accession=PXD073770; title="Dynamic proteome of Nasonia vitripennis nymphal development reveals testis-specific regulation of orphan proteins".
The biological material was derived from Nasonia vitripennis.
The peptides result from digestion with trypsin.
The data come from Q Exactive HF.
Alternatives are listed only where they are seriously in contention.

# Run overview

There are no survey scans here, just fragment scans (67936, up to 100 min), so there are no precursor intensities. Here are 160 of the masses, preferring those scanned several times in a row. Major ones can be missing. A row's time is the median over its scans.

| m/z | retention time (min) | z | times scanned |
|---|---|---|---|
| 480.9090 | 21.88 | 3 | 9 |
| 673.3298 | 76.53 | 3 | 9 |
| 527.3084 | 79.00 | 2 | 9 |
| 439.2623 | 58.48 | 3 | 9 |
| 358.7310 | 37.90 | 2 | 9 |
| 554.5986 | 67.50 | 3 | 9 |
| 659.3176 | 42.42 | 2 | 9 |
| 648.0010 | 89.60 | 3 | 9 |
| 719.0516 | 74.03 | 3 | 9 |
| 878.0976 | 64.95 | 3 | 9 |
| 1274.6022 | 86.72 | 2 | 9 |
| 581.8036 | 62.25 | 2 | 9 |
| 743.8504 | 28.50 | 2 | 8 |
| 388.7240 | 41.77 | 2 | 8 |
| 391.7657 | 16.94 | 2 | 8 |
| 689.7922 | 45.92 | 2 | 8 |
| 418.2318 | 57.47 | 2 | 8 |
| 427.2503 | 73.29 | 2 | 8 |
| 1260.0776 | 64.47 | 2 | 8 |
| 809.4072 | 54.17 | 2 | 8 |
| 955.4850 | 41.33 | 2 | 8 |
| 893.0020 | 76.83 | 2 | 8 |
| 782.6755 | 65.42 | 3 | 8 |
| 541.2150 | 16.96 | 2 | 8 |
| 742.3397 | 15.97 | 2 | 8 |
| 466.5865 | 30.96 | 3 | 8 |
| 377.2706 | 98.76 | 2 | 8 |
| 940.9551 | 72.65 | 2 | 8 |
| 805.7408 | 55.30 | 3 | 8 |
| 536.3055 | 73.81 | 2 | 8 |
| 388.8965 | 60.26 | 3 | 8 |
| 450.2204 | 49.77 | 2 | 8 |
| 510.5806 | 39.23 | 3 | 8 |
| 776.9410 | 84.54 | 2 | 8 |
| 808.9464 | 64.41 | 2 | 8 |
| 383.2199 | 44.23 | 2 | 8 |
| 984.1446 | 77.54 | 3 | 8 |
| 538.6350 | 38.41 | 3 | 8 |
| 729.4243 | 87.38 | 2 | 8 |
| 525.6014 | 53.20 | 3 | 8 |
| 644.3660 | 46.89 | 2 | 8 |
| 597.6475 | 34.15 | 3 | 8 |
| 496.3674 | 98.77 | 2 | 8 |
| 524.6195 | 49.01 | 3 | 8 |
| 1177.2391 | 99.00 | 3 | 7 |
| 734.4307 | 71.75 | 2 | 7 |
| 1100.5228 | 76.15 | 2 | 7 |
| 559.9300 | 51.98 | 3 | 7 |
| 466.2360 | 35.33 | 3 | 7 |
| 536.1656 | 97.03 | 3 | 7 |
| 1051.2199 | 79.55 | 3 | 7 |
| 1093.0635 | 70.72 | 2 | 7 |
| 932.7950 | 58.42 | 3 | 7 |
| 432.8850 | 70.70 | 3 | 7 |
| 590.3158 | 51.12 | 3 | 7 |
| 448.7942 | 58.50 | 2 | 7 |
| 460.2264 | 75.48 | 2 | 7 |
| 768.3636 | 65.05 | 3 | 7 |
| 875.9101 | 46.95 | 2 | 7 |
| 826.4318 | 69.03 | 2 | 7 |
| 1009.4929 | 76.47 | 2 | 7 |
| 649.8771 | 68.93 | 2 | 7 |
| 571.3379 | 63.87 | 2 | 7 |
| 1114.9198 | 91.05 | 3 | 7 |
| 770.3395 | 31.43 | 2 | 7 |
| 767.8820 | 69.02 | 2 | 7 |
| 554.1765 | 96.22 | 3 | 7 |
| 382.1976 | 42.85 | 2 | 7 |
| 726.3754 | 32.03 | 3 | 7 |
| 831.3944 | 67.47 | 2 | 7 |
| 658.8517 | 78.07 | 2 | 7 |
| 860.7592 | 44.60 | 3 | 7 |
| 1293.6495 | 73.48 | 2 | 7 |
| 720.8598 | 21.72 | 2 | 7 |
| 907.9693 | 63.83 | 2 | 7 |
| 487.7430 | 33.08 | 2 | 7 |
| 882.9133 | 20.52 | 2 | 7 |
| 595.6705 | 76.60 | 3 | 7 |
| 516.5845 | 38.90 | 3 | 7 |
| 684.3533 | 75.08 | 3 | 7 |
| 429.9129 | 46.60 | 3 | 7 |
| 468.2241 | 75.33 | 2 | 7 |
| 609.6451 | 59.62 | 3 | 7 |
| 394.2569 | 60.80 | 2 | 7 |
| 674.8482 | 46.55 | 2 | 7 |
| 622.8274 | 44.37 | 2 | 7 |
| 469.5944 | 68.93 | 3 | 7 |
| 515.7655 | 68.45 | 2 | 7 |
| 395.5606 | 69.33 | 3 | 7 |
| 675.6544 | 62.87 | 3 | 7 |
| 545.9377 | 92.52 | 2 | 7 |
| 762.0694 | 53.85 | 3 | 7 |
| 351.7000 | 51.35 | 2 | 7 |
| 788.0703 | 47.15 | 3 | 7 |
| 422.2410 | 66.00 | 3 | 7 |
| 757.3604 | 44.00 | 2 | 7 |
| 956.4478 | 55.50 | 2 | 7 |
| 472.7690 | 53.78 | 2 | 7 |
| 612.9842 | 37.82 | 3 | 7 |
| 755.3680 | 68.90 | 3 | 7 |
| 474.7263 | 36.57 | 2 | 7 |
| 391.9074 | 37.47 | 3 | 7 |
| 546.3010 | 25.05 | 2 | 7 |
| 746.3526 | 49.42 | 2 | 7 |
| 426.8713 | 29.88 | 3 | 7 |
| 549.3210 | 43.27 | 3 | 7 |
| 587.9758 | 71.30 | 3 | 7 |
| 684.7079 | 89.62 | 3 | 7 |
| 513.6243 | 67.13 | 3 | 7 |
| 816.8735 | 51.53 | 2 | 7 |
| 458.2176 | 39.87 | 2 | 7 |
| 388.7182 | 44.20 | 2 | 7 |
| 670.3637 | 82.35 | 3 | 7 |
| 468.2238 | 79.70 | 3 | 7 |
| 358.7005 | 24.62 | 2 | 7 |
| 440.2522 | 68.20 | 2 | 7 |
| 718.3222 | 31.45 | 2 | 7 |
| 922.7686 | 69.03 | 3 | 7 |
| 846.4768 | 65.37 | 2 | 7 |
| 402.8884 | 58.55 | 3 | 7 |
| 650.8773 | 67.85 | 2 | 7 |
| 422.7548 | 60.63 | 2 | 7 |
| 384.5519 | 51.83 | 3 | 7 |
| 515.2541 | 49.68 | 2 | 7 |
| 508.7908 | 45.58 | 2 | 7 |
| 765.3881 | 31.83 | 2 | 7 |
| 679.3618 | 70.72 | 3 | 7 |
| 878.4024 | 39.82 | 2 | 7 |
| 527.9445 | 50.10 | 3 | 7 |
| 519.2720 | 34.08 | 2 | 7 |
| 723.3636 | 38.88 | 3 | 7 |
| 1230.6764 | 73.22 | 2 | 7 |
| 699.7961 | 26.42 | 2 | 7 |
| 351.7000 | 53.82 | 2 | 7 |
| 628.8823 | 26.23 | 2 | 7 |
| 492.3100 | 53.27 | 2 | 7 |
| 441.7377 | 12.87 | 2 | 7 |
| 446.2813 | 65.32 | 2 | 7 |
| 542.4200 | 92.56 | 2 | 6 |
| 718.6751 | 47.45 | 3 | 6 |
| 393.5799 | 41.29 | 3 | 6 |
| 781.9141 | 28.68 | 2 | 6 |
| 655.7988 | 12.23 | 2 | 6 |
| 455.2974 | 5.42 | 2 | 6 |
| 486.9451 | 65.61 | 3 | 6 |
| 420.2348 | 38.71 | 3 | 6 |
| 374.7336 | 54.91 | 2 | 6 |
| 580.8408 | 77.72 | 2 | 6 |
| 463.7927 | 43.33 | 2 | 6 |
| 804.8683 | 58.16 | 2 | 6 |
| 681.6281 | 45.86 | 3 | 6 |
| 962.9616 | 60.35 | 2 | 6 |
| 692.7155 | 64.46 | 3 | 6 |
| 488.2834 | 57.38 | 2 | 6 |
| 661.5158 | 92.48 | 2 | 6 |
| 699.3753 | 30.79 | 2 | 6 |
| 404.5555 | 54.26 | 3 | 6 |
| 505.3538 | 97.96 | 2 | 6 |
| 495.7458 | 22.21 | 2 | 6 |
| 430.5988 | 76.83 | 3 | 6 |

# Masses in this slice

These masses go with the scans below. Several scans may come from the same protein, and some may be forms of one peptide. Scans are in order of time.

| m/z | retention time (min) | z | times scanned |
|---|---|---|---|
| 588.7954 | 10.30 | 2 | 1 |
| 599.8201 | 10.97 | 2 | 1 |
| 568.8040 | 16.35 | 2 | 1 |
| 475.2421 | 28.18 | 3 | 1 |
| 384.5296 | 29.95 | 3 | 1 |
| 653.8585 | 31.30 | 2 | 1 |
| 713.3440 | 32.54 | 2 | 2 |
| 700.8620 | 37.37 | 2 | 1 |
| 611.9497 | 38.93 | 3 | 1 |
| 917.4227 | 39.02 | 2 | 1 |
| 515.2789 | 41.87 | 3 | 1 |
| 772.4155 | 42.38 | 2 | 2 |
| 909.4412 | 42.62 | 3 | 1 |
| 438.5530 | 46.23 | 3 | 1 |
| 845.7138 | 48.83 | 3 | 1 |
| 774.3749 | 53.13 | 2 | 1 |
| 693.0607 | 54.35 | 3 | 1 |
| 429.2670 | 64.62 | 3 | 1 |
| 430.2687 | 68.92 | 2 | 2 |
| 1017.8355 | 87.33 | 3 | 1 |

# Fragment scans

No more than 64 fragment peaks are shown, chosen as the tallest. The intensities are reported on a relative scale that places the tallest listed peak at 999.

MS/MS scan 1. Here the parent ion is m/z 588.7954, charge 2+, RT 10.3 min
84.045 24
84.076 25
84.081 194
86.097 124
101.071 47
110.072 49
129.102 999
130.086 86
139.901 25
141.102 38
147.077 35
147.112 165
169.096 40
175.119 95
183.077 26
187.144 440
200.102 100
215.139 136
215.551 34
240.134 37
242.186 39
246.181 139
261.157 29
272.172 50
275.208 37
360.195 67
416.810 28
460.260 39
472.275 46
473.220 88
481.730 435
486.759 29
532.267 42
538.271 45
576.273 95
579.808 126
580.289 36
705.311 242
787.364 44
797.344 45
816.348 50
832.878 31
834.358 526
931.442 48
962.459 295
Peptide: TLKEETDNAR (0.99)
Fragment annotation: 175.119 [y1], 360.195 [y3], 576.273 [y5], 705.311 [y6], 834.358 [y7], 962.459 [y8], 481.730 [y8++], 538.271 [y9++], 215.139 [b2], 472.275 [b4], 931.442 [b8], 816.348 [y7-H2O], 473.220 [y8-NH3++], 187.144 [a2], 580.289 [prec-NH3++], 242.186 [LK internal], 84.045 [imm. E-H2O], 84.081 [imm. K-NH3], 86.097 [imm. L/I]

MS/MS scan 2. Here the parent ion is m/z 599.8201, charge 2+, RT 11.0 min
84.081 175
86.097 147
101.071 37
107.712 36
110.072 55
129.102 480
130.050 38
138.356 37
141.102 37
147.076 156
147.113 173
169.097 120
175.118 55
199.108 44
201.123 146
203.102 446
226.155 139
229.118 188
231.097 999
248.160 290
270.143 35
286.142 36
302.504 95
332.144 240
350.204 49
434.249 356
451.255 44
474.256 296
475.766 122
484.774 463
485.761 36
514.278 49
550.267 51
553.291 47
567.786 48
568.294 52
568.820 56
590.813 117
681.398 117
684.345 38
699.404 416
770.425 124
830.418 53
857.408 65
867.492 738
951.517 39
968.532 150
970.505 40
Peptide: TETPAPKPETK (0.99)
Fragment annotation: 147.113 [y1], 248.160 [y2], 474.256 [y4], 699.404 [y6], 350.204 [y6++], 867.492 [y8], 434.249 [y8++], 968.532 [y9], 484.774 [y9++], 231.097 [b2], 332.144 [b3], 129.102 [y1-H2O], 681.398 [y6-H2O], 951.517 [y9-NH3], 475.766 [y9-H2O++], 203.102 [a2], 590.813 [prec-H2O++], 141.102 [PA-CO internal], 169.097 [PA internal], 199.108 [TP internal], 226.155 [PK internal], 270.143 [TPA internal], 84.081 [imm. K-NH3]

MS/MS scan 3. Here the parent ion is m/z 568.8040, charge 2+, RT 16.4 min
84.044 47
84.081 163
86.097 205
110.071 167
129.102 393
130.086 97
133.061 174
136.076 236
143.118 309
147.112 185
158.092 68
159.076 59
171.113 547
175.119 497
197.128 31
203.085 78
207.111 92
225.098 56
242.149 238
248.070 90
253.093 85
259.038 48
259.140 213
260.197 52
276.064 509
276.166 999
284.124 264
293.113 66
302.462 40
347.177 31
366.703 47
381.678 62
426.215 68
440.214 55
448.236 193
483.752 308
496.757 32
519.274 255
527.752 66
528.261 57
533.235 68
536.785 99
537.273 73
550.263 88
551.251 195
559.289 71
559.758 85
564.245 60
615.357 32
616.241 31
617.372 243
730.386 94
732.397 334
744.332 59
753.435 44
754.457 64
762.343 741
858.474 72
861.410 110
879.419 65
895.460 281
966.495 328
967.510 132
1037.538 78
Peptide: VAAYDTVNKR (0.99)
Fragment annotation: 175.119 [y1], 617.372 [y5], 732.397 [y6], 366.703 [y6++], 895.460 [y7], 448.236 [y7++], 966.495 [y8], 483.752 [y8++], 1037.538 [y9], 519.274 [y9++], 171.113 [b2], 242.149 [b3], 158.092 [y1-NH3], 143.118 [a2], 84.081 [imm. K-NH3], 136.076 [imm. Y]

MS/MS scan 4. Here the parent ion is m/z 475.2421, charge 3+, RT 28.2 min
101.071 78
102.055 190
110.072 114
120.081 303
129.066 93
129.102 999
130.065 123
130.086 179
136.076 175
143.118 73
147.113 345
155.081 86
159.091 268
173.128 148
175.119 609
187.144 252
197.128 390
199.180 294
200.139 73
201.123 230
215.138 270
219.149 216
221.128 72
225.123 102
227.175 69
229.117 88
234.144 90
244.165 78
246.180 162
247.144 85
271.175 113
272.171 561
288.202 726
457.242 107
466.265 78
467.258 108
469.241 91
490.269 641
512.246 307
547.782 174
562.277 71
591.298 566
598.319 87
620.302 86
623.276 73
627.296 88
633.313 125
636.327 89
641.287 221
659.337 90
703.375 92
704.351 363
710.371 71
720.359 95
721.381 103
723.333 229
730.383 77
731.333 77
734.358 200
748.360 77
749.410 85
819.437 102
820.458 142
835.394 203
Peptide: ELSDYRDEIKR (0.80)
Fragment annotation: 175.119 [y1], 490.269 [y7++], 547.782 [y8++], 591.298 [y9++], 200.139 [y3-NH3++], 225.123 [b2-H2O], 102.055 [a1], 215.138 [a2], 469.241 [prec-H2O+++], 136.076 [imm. Y]

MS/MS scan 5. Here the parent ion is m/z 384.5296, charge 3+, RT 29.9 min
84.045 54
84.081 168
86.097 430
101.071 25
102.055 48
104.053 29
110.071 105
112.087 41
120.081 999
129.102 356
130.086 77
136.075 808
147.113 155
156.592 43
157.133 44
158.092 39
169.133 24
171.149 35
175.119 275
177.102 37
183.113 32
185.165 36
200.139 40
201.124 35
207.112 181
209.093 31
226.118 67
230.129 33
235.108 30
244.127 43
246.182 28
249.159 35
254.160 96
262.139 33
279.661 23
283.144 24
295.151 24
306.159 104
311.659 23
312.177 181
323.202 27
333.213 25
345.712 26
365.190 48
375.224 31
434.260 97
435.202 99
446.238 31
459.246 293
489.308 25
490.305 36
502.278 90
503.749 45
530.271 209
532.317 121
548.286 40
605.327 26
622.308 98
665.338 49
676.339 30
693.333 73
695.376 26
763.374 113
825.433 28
Peptide: RPEFYFHR (0.99)
Fragment annotation: 175.119 [y1], 312.177 [y2], 156.592 [y2++], 459.246 [y3], 230.129 [y3++], 622.308 [y4], 311.659 [y4++], 254.160 [b2], 530.271 [b4], 693.333 [b5], 158.092 [y1-NH3], 295.151 [y2-NH3], 365.190 [b3-H2O], 502.278 [a4], 665.338 [a5], 84.045 [imm. E-H2O], 102.055 [imm. E], 110.071 [imm. H], 112.087 [imm. R-NH3], 120.081 [imm. F], 136.075 [imm. Y]
Likely co-fragmented peptide: FDKSQIEMR (3+, m/z 385.19): 306.159 [y2], 435.202 [y3], 548.286 [y4], 676.339 [y5], 763.374 [y6]

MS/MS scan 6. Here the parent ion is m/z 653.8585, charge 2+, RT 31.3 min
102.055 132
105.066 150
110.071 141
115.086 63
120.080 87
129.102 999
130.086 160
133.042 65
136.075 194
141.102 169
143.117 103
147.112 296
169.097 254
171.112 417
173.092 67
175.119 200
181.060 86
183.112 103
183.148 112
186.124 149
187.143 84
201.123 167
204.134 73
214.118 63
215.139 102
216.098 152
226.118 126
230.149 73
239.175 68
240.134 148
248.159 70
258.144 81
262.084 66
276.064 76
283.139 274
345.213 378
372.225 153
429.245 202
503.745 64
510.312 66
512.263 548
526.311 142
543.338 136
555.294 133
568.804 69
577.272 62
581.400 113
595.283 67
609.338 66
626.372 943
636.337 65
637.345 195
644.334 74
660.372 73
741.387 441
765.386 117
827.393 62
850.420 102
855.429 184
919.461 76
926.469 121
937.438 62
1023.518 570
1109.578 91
Peptide: VAIPANPNTPQGK (0.99)
Fragment annotation: 147.112 [y1], 204.134 [y2], 429.245 [y4], 644.334 [y6], 741.387 [y7], 855.429 [y8], 926.469 [y9], 1023.518 [y10], 512.263 [y10++], 568.804 [y11++], 171.112 [b2], 129.102 [y1-H2O], 130.086 [y1-NH3], 186.124 [y2-H2O], 503.745 [y10-NH3++], 143.117 [a2], 283.139 [PAN internal], 595.283 [PANPNT internal]

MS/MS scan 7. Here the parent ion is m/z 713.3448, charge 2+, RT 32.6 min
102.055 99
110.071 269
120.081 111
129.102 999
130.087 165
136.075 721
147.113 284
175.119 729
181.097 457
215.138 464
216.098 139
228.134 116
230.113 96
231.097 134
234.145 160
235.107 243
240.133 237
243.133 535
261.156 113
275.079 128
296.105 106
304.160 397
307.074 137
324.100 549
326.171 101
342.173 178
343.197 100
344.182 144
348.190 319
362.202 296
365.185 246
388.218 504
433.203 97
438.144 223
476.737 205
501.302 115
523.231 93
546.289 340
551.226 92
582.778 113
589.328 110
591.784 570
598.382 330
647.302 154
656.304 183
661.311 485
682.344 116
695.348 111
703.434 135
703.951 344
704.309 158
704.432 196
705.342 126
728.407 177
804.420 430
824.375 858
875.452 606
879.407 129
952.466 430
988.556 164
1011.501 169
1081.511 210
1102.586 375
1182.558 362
Peptide: YC(+57.02)NLASQNITNK (0.99)
Fragment annotation: 147.113 [y1], 261.156 [y2], 362.202 [y3], 589.328 [y5], 804.420 [y7], 875.452 [y8], 1102.586 [y10], 324.100 [b2], 438.144 [b3], 551.226 [b4], 129.102 [y1-H2O], 130.087 [y1-NH3], 296.105 [a2], 523.231 [a4], 136.075 [imm. Y]
Likely co-fragmented peptide: LETEKYDLEER (2+, m/z 712.85): 175.119 [y1], 243.133 [b2], 304.160 [y2], 344.182 [b3], 433.203 [y3], 546.289 [y4], 661.311 [y5], 824.375 [y6], 879.407 [b7], 952.466 [y7], 1081.511 [y8], 1182.558 [y9]

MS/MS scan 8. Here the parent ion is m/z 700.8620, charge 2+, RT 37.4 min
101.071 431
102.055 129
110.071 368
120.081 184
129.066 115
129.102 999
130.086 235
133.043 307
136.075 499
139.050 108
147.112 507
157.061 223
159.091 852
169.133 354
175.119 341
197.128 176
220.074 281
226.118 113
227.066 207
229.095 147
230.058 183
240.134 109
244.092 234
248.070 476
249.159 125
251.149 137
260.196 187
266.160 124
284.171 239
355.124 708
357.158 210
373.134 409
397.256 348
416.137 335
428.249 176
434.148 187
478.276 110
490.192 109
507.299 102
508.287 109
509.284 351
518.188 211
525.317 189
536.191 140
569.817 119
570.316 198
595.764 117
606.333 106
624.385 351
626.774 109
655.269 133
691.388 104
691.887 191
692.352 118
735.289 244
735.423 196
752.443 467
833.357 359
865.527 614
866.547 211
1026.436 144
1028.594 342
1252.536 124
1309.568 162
Peptide: EDQYLQVQHLK (0.99)
Fragment annotation: 147.112 [y1], 260.196 [y2], 397.256 [y3], 525.317 [y4], 624.385 [y5], 752.443 [y6], 865.527 [y7], 1028.594 [y8], 373.134 [b3], 536.191 [b4], 129.102 [y1-H2O], 130.086 [y1-NH3], 508.287 [y4-NH3], 735.423 [y6-NH3], 570.316 [y9-NH3++], 227.066 [b2-H2O], 355.124 [b3-H2O], 518.188 [b4-H2O], 102.055 [a1], 692.352 [prec-NH3++], 478.276 [VQHL internal], 101.071 [imm. Q], 110.071 [imm. H], 136.075 [imm. Y]
Likely co-fragmented peptide: C(+57.02)SWPVC(+57.02)GPEC(+57.02)ENNPQHK (3+, m/z 700.29): 248.070 [b2], 284.171 [y2], 434.148 [b3], 509.284 [y4], 1026.436 [y8], 1252.536 [y10], 1309.568 [y11]

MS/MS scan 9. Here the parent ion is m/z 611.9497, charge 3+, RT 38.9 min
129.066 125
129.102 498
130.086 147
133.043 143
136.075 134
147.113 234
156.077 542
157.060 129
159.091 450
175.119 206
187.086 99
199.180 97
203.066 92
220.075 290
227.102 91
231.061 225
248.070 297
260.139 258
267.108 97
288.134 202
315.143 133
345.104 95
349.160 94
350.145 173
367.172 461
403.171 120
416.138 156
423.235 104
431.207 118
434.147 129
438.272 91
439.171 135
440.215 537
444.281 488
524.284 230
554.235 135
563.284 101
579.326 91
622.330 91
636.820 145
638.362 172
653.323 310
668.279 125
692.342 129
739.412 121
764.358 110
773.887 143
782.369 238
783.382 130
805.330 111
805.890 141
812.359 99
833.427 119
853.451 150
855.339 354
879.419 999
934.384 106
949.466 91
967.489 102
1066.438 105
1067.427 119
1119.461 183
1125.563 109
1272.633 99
Peptide: C(+57.02)SWQFGTNNTGHPTVK (0.99)
Fragment annotation: 147.113 [y1], 444.281 [y4], 638.362 [y6], 739.412 [y7], 853.451 [y8], 967.489 [y9], 1125.563 [y11], 563.284 [y11++], 1272.633 [y12], 636.820 [y12++], 248.070 [b2], 434.147 [b3], 129.102 [y1-H2O], 130.086 [y1-NH3], 692.342 [y13-NH3++], 416.138 [b3-H2O], 133.043 [a1], 220.075 [a2], 159.091 [imm. W]
Likely co-fragmented peptide: DDNPEETFTR (2+, m/z 612.26): 175.119 [y1], 231.061 [b2], 345.104 [b3], 423.235 [y3], 524.284 [y4], 653.323 [y5], 782.369 [y6], 879.419 [y7]

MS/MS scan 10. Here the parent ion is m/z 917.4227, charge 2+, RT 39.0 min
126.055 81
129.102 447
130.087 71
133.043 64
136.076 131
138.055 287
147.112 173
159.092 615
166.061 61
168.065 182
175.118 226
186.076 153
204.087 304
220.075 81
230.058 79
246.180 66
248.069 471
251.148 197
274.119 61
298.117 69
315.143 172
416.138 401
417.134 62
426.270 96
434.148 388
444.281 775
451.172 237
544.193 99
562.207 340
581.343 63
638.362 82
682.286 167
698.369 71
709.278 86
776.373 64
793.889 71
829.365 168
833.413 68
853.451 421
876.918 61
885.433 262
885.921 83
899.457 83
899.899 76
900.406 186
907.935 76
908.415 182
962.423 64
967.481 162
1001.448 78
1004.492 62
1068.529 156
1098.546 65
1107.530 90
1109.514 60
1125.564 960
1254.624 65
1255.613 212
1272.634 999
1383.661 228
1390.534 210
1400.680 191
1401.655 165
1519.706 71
Same neutral mass as scan 9, in a different charge state and at about the same time. Recurring here: scan 9's b3, y1, y4, y6, y8, y9, y11 and y12.
Peptide: C(+57.02)SWQFGTNNTGHPTVK (0.99)
Fragment annotation: 147.112 [y1], 246.180 [y2], 444.281 [y4], 581.343 [y5], 638.362 [y6], 853.451 [y8], 967.481 [y9], 1068.529 [y10], 1125.564 [y11], 1272.634 [y12], 1400.680 [y13], 793.889 [y14++], 248.069 [b2], 434.148 [b3], 562.207 [b4], 709.278 [b5], 129.102 [y1-H2O], 130.087 [y1-NH3], 426.270 [y4-H2O], 1254.624 [y12-H2O], 1255.613 [y12-NH3], 1383.661 [y13-NH3], 230.058 [b2-H2O], 416.138 [b3-H2O], 544.193 [b4-H2O], 133.043 [a1], 220.075 [a2], 908.415 [prec-H2O++], 274.119 [SW internal], 315.143 [WQ internal], 159.092 [imm. W]

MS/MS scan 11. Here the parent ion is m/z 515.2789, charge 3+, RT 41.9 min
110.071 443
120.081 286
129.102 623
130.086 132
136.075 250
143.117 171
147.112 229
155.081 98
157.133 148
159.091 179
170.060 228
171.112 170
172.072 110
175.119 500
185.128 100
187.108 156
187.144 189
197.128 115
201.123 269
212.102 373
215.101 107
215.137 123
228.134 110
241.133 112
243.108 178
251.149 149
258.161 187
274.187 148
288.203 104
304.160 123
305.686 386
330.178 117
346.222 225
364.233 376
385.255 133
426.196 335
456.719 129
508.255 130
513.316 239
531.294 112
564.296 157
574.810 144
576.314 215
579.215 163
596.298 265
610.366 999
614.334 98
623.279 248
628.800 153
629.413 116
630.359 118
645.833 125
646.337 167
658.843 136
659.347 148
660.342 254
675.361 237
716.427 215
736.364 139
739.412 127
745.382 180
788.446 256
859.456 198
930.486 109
Peptide: HIIPDTQEPGAPLR (0.99)
Fragment annotation: 175.119 [y1], 288.203 [y2], 385.255 [y3], 513.316 [y5], 610.366 [y6], 305.686 [y6++], 739.412 [y7], 251.149 [b2], 364.233 [b3], 576.314 [b5], 346.222 [b3-H2O], 659.347 [b6-H2O], 330.178 [b6-H2O++], 110.071 [imm. H]

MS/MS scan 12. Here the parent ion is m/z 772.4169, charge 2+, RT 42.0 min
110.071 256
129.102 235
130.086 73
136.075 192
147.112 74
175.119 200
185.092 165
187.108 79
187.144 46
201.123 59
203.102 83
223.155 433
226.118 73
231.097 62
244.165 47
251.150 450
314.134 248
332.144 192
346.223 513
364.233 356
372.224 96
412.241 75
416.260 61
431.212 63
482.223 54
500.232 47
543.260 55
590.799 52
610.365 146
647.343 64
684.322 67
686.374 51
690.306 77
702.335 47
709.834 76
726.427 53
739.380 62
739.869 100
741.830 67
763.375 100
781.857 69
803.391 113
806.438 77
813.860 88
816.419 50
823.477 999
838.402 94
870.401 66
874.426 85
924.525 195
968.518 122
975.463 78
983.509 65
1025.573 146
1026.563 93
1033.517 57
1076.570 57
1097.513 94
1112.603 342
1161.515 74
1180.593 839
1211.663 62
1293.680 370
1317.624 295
Peptide: TTEVSTTPPVNGIAR as its M+1 isotope (0.90)
Fragment annotation: 175.119 [y1], 416.260 [y4], 726.427 [y7], 823.477 [y8], 412.241 [y8++], 924.525 [y9], 1025.573 [y10], 1112.603 [y11], 1211.663 [y12], 203.102 [b2], 332.144 [b3], 431.212 [b4], 185.092 [b2-H2O], 314.134 [b3-H2O], 500.232 [b5-H2O], 702.335 [b7-H2O]

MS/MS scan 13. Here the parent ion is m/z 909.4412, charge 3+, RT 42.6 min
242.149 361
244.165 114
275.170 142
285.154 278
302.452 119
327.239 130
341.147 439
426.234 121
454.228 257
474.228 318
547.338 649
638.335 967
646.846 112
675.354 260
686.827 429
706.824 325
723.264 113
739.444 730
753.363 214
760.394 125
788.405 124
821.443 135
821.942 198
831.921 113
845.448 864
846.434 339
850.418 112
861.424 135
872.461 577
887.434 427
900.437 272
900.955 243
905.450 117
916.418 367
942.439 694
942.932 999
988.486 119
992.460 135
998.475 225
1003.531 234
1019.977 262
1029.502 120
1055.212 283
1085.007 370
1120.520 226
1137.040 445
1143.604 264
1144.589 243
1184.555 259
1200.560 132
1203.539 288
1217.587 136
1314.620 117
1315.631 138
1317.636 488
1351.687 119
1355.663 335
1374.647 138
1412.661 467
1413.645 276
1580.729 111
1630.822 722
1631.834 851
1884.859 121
Peptide: DPAGIPHPDKNATPDGNLYDPTHGAR (0.90)
Fragment annotation: 638.335 [y6], 753.363 [y7], 916.418 [y8], 1029.502 [y9], 1200.560 [y11], 1412.661 [y13], 706.824 [y13++], 1019.977 [y19++], 1137.040 [y21++], 341.147 [b4], 454.228 [b5], 900.437 [b9], 1314.620 [b13], 1184.555 [y22-H2O++], 1085.007 [b21-NH3++], 1203.539 [b23-H2O++], 426.234 [a5], 242.149 [AGI internal], 285.154 [GNL internal], 1315.631 [b13 isotope]

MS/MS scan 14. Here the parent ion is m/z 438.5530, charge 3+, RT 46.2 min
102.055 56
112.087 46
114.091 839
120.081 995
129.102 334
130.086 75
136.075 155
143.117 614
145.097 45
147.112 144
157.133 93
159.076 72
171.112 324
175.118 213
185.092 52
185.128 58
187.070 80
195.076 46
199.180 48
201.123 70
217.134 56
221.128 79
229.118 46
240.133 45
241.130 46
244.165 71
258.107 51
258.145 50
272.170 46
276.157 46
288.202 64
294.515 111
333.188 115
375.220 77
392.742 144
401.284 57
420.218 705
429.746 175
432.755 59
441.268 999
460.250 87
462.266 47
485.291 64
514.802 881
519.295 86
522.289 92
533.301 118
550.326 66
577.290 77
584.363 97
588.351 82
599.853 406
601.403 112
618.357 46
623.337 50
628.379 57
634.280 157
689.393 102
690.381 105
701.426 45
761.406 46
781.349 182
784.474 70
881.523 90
Peptide: KQDFDFISGTR (0.99)
Fragment annotation: 175.118 [y1], 333.188 [y3], 420.218 [y4], 533.301 [y5], 634.280 [b5], 781.349 [b6], 240.133 [b2-NH3], 120.081 [b2-H2O++], 258.145 [ISG internal], 112.087 [imm. R-NH3]
Likely co-fragmented peptide: VKEYGLTFVEK (3+, m/z 438.24): 147.112 [y1], 276.157 [y2], 375.220 [y3], 522.289 [y4], 623.337 [y5], 690.381 [b6]

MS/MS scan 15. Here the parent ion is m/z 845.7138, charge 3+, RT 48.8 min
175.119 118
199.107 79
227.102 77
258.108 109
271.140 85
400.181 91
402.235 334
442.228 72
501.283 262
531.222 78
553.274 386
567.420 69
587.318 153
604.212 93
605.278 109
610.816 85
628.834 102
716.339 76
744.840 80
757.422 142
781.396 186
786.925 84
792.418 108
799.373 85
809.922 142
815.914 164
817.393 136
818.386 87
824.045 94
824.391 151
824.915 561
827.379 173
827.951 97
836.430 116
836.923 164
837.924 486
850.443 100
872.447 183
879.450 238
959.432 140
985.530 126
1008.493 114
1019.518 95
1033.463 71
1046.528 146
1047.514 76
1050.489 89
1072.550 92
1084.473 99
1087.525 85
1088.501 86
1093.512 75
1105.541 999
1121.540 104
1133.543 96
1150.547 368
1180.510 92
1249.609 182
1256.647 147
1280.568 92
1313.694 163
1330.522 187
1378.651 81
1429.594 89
Peptide: no reliable match

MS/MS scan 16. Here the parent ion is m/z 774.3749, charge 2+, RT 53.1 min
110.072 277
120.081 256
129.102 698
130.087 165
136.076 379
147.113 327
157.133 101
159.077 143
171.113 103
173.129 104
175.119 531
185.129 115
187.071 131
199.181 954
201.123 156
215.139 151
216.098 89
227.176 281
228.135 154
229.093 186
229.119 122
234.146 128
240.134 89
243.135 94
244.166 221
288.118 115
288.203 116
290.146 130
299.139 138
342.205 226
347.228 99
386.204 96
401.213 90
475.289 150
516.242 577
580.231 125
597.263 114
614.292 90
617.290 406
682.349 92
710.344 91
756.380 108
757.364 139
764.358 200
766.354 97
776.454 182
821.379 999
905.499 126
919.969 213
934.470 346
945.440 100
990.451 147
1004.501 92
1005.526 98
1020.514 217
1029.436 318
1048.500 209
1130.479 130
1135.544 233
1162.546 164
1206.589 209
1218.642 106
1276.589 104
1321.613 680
Peptide: TGLNNNLGFTPEDR (0.99)
Fragment annotation: 175.119 [y1], 290.146 [y2], 516.242 [y4], 617.290 [y5], 764.358 [y6], 821.379 [y7], 934.470 [y8], 1048.500 [y9], 1162.546 [y10], 1276.589 [y11], 159.077 [b2], 386.204 [b4], 614.292 [b6], 597.263 [b6-NH3], 710.344 [b7-NH3], 244.166 [a3], 120.081 [imm. F]

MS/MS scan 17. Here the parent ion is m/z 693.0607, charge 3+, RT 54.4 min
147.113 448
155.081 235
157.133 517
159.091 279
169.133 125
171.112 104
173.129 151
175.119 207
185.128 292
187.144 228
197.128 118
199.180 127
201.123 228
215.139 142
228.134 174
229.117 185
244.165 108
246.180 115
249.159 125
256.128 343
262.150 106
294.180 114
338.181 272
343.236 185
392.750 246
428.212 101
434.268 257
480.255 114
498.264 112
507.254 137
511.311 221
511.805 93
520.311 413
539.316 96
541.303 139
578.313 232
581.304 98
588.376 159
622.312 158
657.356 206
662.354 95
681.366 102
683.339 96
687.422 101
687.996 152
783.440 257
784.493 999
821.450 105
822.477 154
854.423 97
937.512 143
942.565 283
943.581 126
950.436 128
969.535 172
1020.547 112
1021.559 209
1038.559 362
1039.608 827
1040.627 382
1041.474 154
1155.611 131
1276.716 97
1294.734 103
Peptide: ALENLKNPGTPGTPVTQLVK (0.99)
Fragment annotation: 147.113 [y1], 246.180 [y2], 244.165 [y4++], 588.376 [y5], 784.493 [y7], 392.750 [y7++], 942.565 [y9], 1039.608 [y10], 520.311 [y10++], 1294.734 [y13], 185.128 [b2], 428.212 [b4], 541.303 [b5], 783.440 [b7], 937.512 [b9], 1038.559 [b10], 434.268 [y8-H2O++], 511.311 [y10-H2O++], 511.805 [y10-NH3++], 1276.716 [y13-H2O], 1020.547 [b10-H2O], 157.133 [a2], 155.081 [PG internal], 169.133 [PV-CO internal], 173.129 [VT-CO internal], 197.128 [PV internal], 201.123 [VT internal], 228.134 [NL internal], 256.128 [PGT internal], 539.316 [PVTQL internal]

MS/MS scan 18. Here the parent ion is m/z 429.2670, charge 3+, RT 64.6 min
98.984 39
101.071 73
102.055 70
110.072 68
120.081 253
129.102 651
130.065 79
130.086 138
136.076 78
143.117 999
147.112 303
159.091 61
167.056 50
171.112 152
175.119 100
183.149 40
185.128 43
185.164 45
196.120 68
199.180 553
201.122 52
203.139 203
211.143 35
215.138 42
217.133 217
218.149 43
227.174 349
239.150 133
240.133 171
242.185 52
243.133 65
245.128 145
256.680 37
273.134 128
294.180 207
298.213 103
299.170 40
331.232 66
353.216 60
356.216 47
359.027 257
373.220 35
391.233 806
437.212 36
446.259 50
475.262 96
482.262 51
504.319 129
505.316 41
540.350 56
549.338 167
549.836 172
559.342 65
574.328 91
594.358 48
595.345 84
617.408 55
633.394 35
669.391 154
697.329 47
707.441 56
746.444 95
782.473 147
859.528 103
Peptide: GLQKLEIIPFK (0.99)
Fragment annotation: 147.112 [y1], 294.180 [y2], 391.233 [y3], 196.120 [y3++], 504.319 [y4], 746.444 [y6], 859.528 [y7], 171.112 [b2], 299.170 [b3], 540.350 [b5], 669.391 [b6], 782.473 [b7], 129.102 [y1-H2O], 130.086 [y1-NH3], 373.220 [y3-H2O], 549.338 [y9-H2O++], 143.117 [a2], 183.149 [IP-CO internal], 199.180 [II-CO internal], 211.143 [IP internal], 215.138 [LE-CO internal], 217.133 [PF-CO internal], 227.174 [II internal], 242.185 [KL internal], 243.133 [LE internal], 245.128 [PF internal], 356.216 [LEI internal], 101.071 [imm. Q], 102.055 [imm. E], 120.081 [imm. F], 549.836 [y9-H2O++ isotope]

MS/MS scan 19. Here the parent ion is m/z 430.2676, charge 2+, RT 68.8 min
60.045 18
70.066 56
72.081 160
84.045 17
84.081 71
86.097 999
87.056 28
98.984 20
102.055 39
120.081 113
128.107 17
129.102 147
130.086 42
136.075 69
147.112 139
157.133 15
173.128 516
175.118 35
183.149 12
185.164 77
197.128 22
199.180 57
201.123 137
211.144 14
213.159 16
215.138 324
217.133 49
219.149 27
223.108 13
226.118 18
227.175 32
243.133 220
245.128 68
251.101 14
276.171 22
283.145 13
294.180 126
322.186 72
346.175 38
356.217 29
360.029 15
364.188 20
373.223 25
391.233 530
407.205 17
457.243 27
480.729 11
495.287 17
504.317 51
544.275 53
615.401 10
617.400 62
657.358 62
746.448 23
Relative to scan 18, the neutral mass is about 426.26 Da lighter. Recurring here: that scan's y1, y2, y3, y4 and y6. Shifted by that mass: scan 18's b6 to 243.133 (b2 here), b7 to 356.217 (b3 here).
Peptide: LEIIPFK (0.99)
Fragment annotation: 147.112 [y1], 294.180 [y2], 391.233 [y3], 504.317 [y4], 617.400 [y5], 746.448 [y6], 243.133 [b2], 356.217 [b3], 129.102 [y1-H2O], 130.086 [y1-NH3], 276.171 [y2-H2O], 373.223 [y3-H2O], 215.138 [a2], 183.149 [IP-CO internal], 199.180 [II-CO internal], 211.144 [IP internal], 217.133 [PF-CO internal], 227.175 [II internal], 245.128 [PF internal], 70.066 [imm. P], 84.045 [imm. E-H2O], 84.081 [imm. K-NH3], 86.097 [imm. L/I], 102.055 [imm. E], 120.081 [imm. F]

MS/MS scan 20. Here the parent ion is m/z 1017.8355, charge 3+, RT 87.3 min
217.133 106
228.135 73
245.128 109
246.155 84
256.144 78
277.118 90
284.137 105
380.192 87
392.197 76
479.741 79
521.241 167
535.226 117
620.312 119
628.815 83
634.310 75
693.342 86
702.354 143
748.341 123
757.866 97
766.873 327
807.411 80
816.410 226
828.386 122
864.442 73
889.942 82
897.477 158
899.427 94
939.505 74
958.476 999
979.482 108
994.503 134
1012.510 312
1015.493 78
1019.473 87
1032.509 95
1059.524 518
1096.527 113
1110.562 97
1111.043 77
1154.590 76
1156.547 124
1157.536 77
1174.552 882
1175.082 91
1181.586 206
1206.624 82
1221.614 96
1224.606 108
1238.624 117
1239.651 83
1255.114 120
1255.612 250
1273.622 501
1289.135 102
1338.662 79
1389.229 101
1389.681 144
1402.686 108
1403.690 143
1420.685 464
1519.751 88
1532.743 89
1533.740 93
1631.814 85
Peptide: EIHKEFDLPFFEVFVDTPLNVC(+57.02)EAR (0.99)
Fragment annotation: 246.155 [y2], 535.226 [y4], 748.341 [y6], 958.476 [y8], 479.741 [y8++], 1059.524 [y9], 1174.552 [y10], 1273.622 [y11], 1420.685 [y12], 1519.751 [y13], 380.192 [b3], 899.427 [b7], 1012.510 [b8], 628.815 [b10++], 1403.690 [b11], 702.354 [b11++], 1532.743 [b12], 766.873 [b12++], 1631.814 [b13], 816.410 [b13++], 889.942 [b14++], 1156.547 [y10-H2O], 1157.536 [y10-NH3], 1255.612 [y11-H2O], 1402.686 [y12-H2O], 620.312 [b5-NH3], 994.503 [b8-H2O], 1238.624 [b10-H2O], 693.342 [b11-H2O++], 757.866 [b12-H2O++], 807.411 [b13-H2O++], 217.133 [PF-CO internal], 228.135 [LN internal], 245.128 [PF internal], 277.118 [EF internal], 392.197 [PFF internal], 521.241 [PFFE internal], 1533.740 [b12 isotope]

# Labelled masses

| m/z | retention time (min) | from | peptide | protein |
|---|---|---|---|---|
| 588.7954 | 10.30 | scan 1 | TLKEETDNAR | Nucleosome-remodeling factor subunit NURF301 (A0A7M7TAX7) |
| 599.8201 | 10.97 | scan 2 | TETPAPKPETK | Nucleosome-remodeling factor subunit NURF301 (A0A7M7TAX7) |
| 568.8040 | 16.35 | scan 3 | VAAYDTVNKR | Uncharacterized protein (A0A7M7M7Q0) |
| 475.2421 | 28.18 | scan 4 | ELSDYRDEIKR (uncertain) | Nucleosome-remodeling factor subunit NURF301 (A0A7M7TAX7), if the peptide is right |
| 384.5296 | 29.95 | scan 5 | RPEFYFHR | Uncharacterized protein (A0A7M7M7Q0) |
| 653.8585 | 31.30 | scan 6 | VAIPANPNTPQGK | Nucleosome-remodeling factor subunit NURF301 (A0A7M7TAX7) |
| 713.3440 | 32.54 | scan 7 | YC(+57.02)NLASQNITNK | Nucleosome-remodeling factor subunit NURF301 (A0A7M7TAX7) |
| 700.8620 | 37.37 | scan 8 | EDQYLQVQHLK | Uncharacterized protein (A0A7M7M7Q0) |
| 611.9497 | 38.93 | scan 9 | C(+57.02)SWQFGTNNTGHPTVK | Uncharacterized protein (A0A7M7M7Q0) |
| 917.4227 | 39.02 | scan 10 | C(+57.02)SWQFGTNNTGHPTVK | Uncharacterized protein (A0A7M7M7Q0) |
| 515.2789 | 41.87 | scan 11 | HIIPDTQEPGAPLR | Uncharacterized protein (A0A7M7M7Q0) |
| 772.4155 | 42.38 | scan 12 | TTEVSTTPPVNGIAR as its M+1 isotope | PDZ domain-containing protein (A0A7M7IQK8) |
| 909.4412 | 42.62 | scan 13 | DPAGIPHPDKNATPDGNLYDPTHGAR | Uncharacterized protein (A0A7M7M7Q0) |
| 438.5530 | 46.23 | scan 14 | KQDFDFISGTR | Uncharacterized protein (A0A7M7M7Q0) |
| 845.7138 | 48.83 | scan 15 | unknown | - |
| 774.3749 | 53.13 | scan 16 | TGLNNNLGFTPEDR | Uncharacterized protein (A0A7M7M7Q0) |
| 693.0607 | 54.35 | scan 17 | ALENLKNPGTPGTPVTQLVK | Nucleosome-remodeling factor subunit NURF301 (A0A7M7TAX7) |
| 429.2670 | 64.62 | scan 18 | GLQKLEIIPFK | Uncharacterized protein (A0A7M7M7Q0) |
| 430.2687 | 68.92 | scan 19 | LEIIPFK | Uncharacterized protein (A0A7M7M7Q0) |
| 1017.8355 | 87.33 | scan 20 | EIHKEFDLPFFEVFVDTPLNVC(+57.02)EAR | Uncharacterized protein (A0A7M7M7Q0) |

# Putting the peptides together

- Scans 1, 2, 6, 7 and 17: 5 peptides of Nucleosome-remodeling factor subunit NURF301 (A0A7M7TAX7). These scans cover residues 664-673, 1001-1011, 1173-1184, 1677-1696 and 1713-1725 of its 2777 residues. Scan 4 may belong here too.
- Scans 3, 5, 8, 9, 10, 11, 13, 14, 16, 18, 19 and 20: 11 peptides of Uncharacterized protein (100115439, A0A7M7M7Q0). These scans cover residues 146-159, 197-221, 277-290, 339-349, 396-403, 408-423, 580-605, 612-632 and 641-651 of its 686 residues.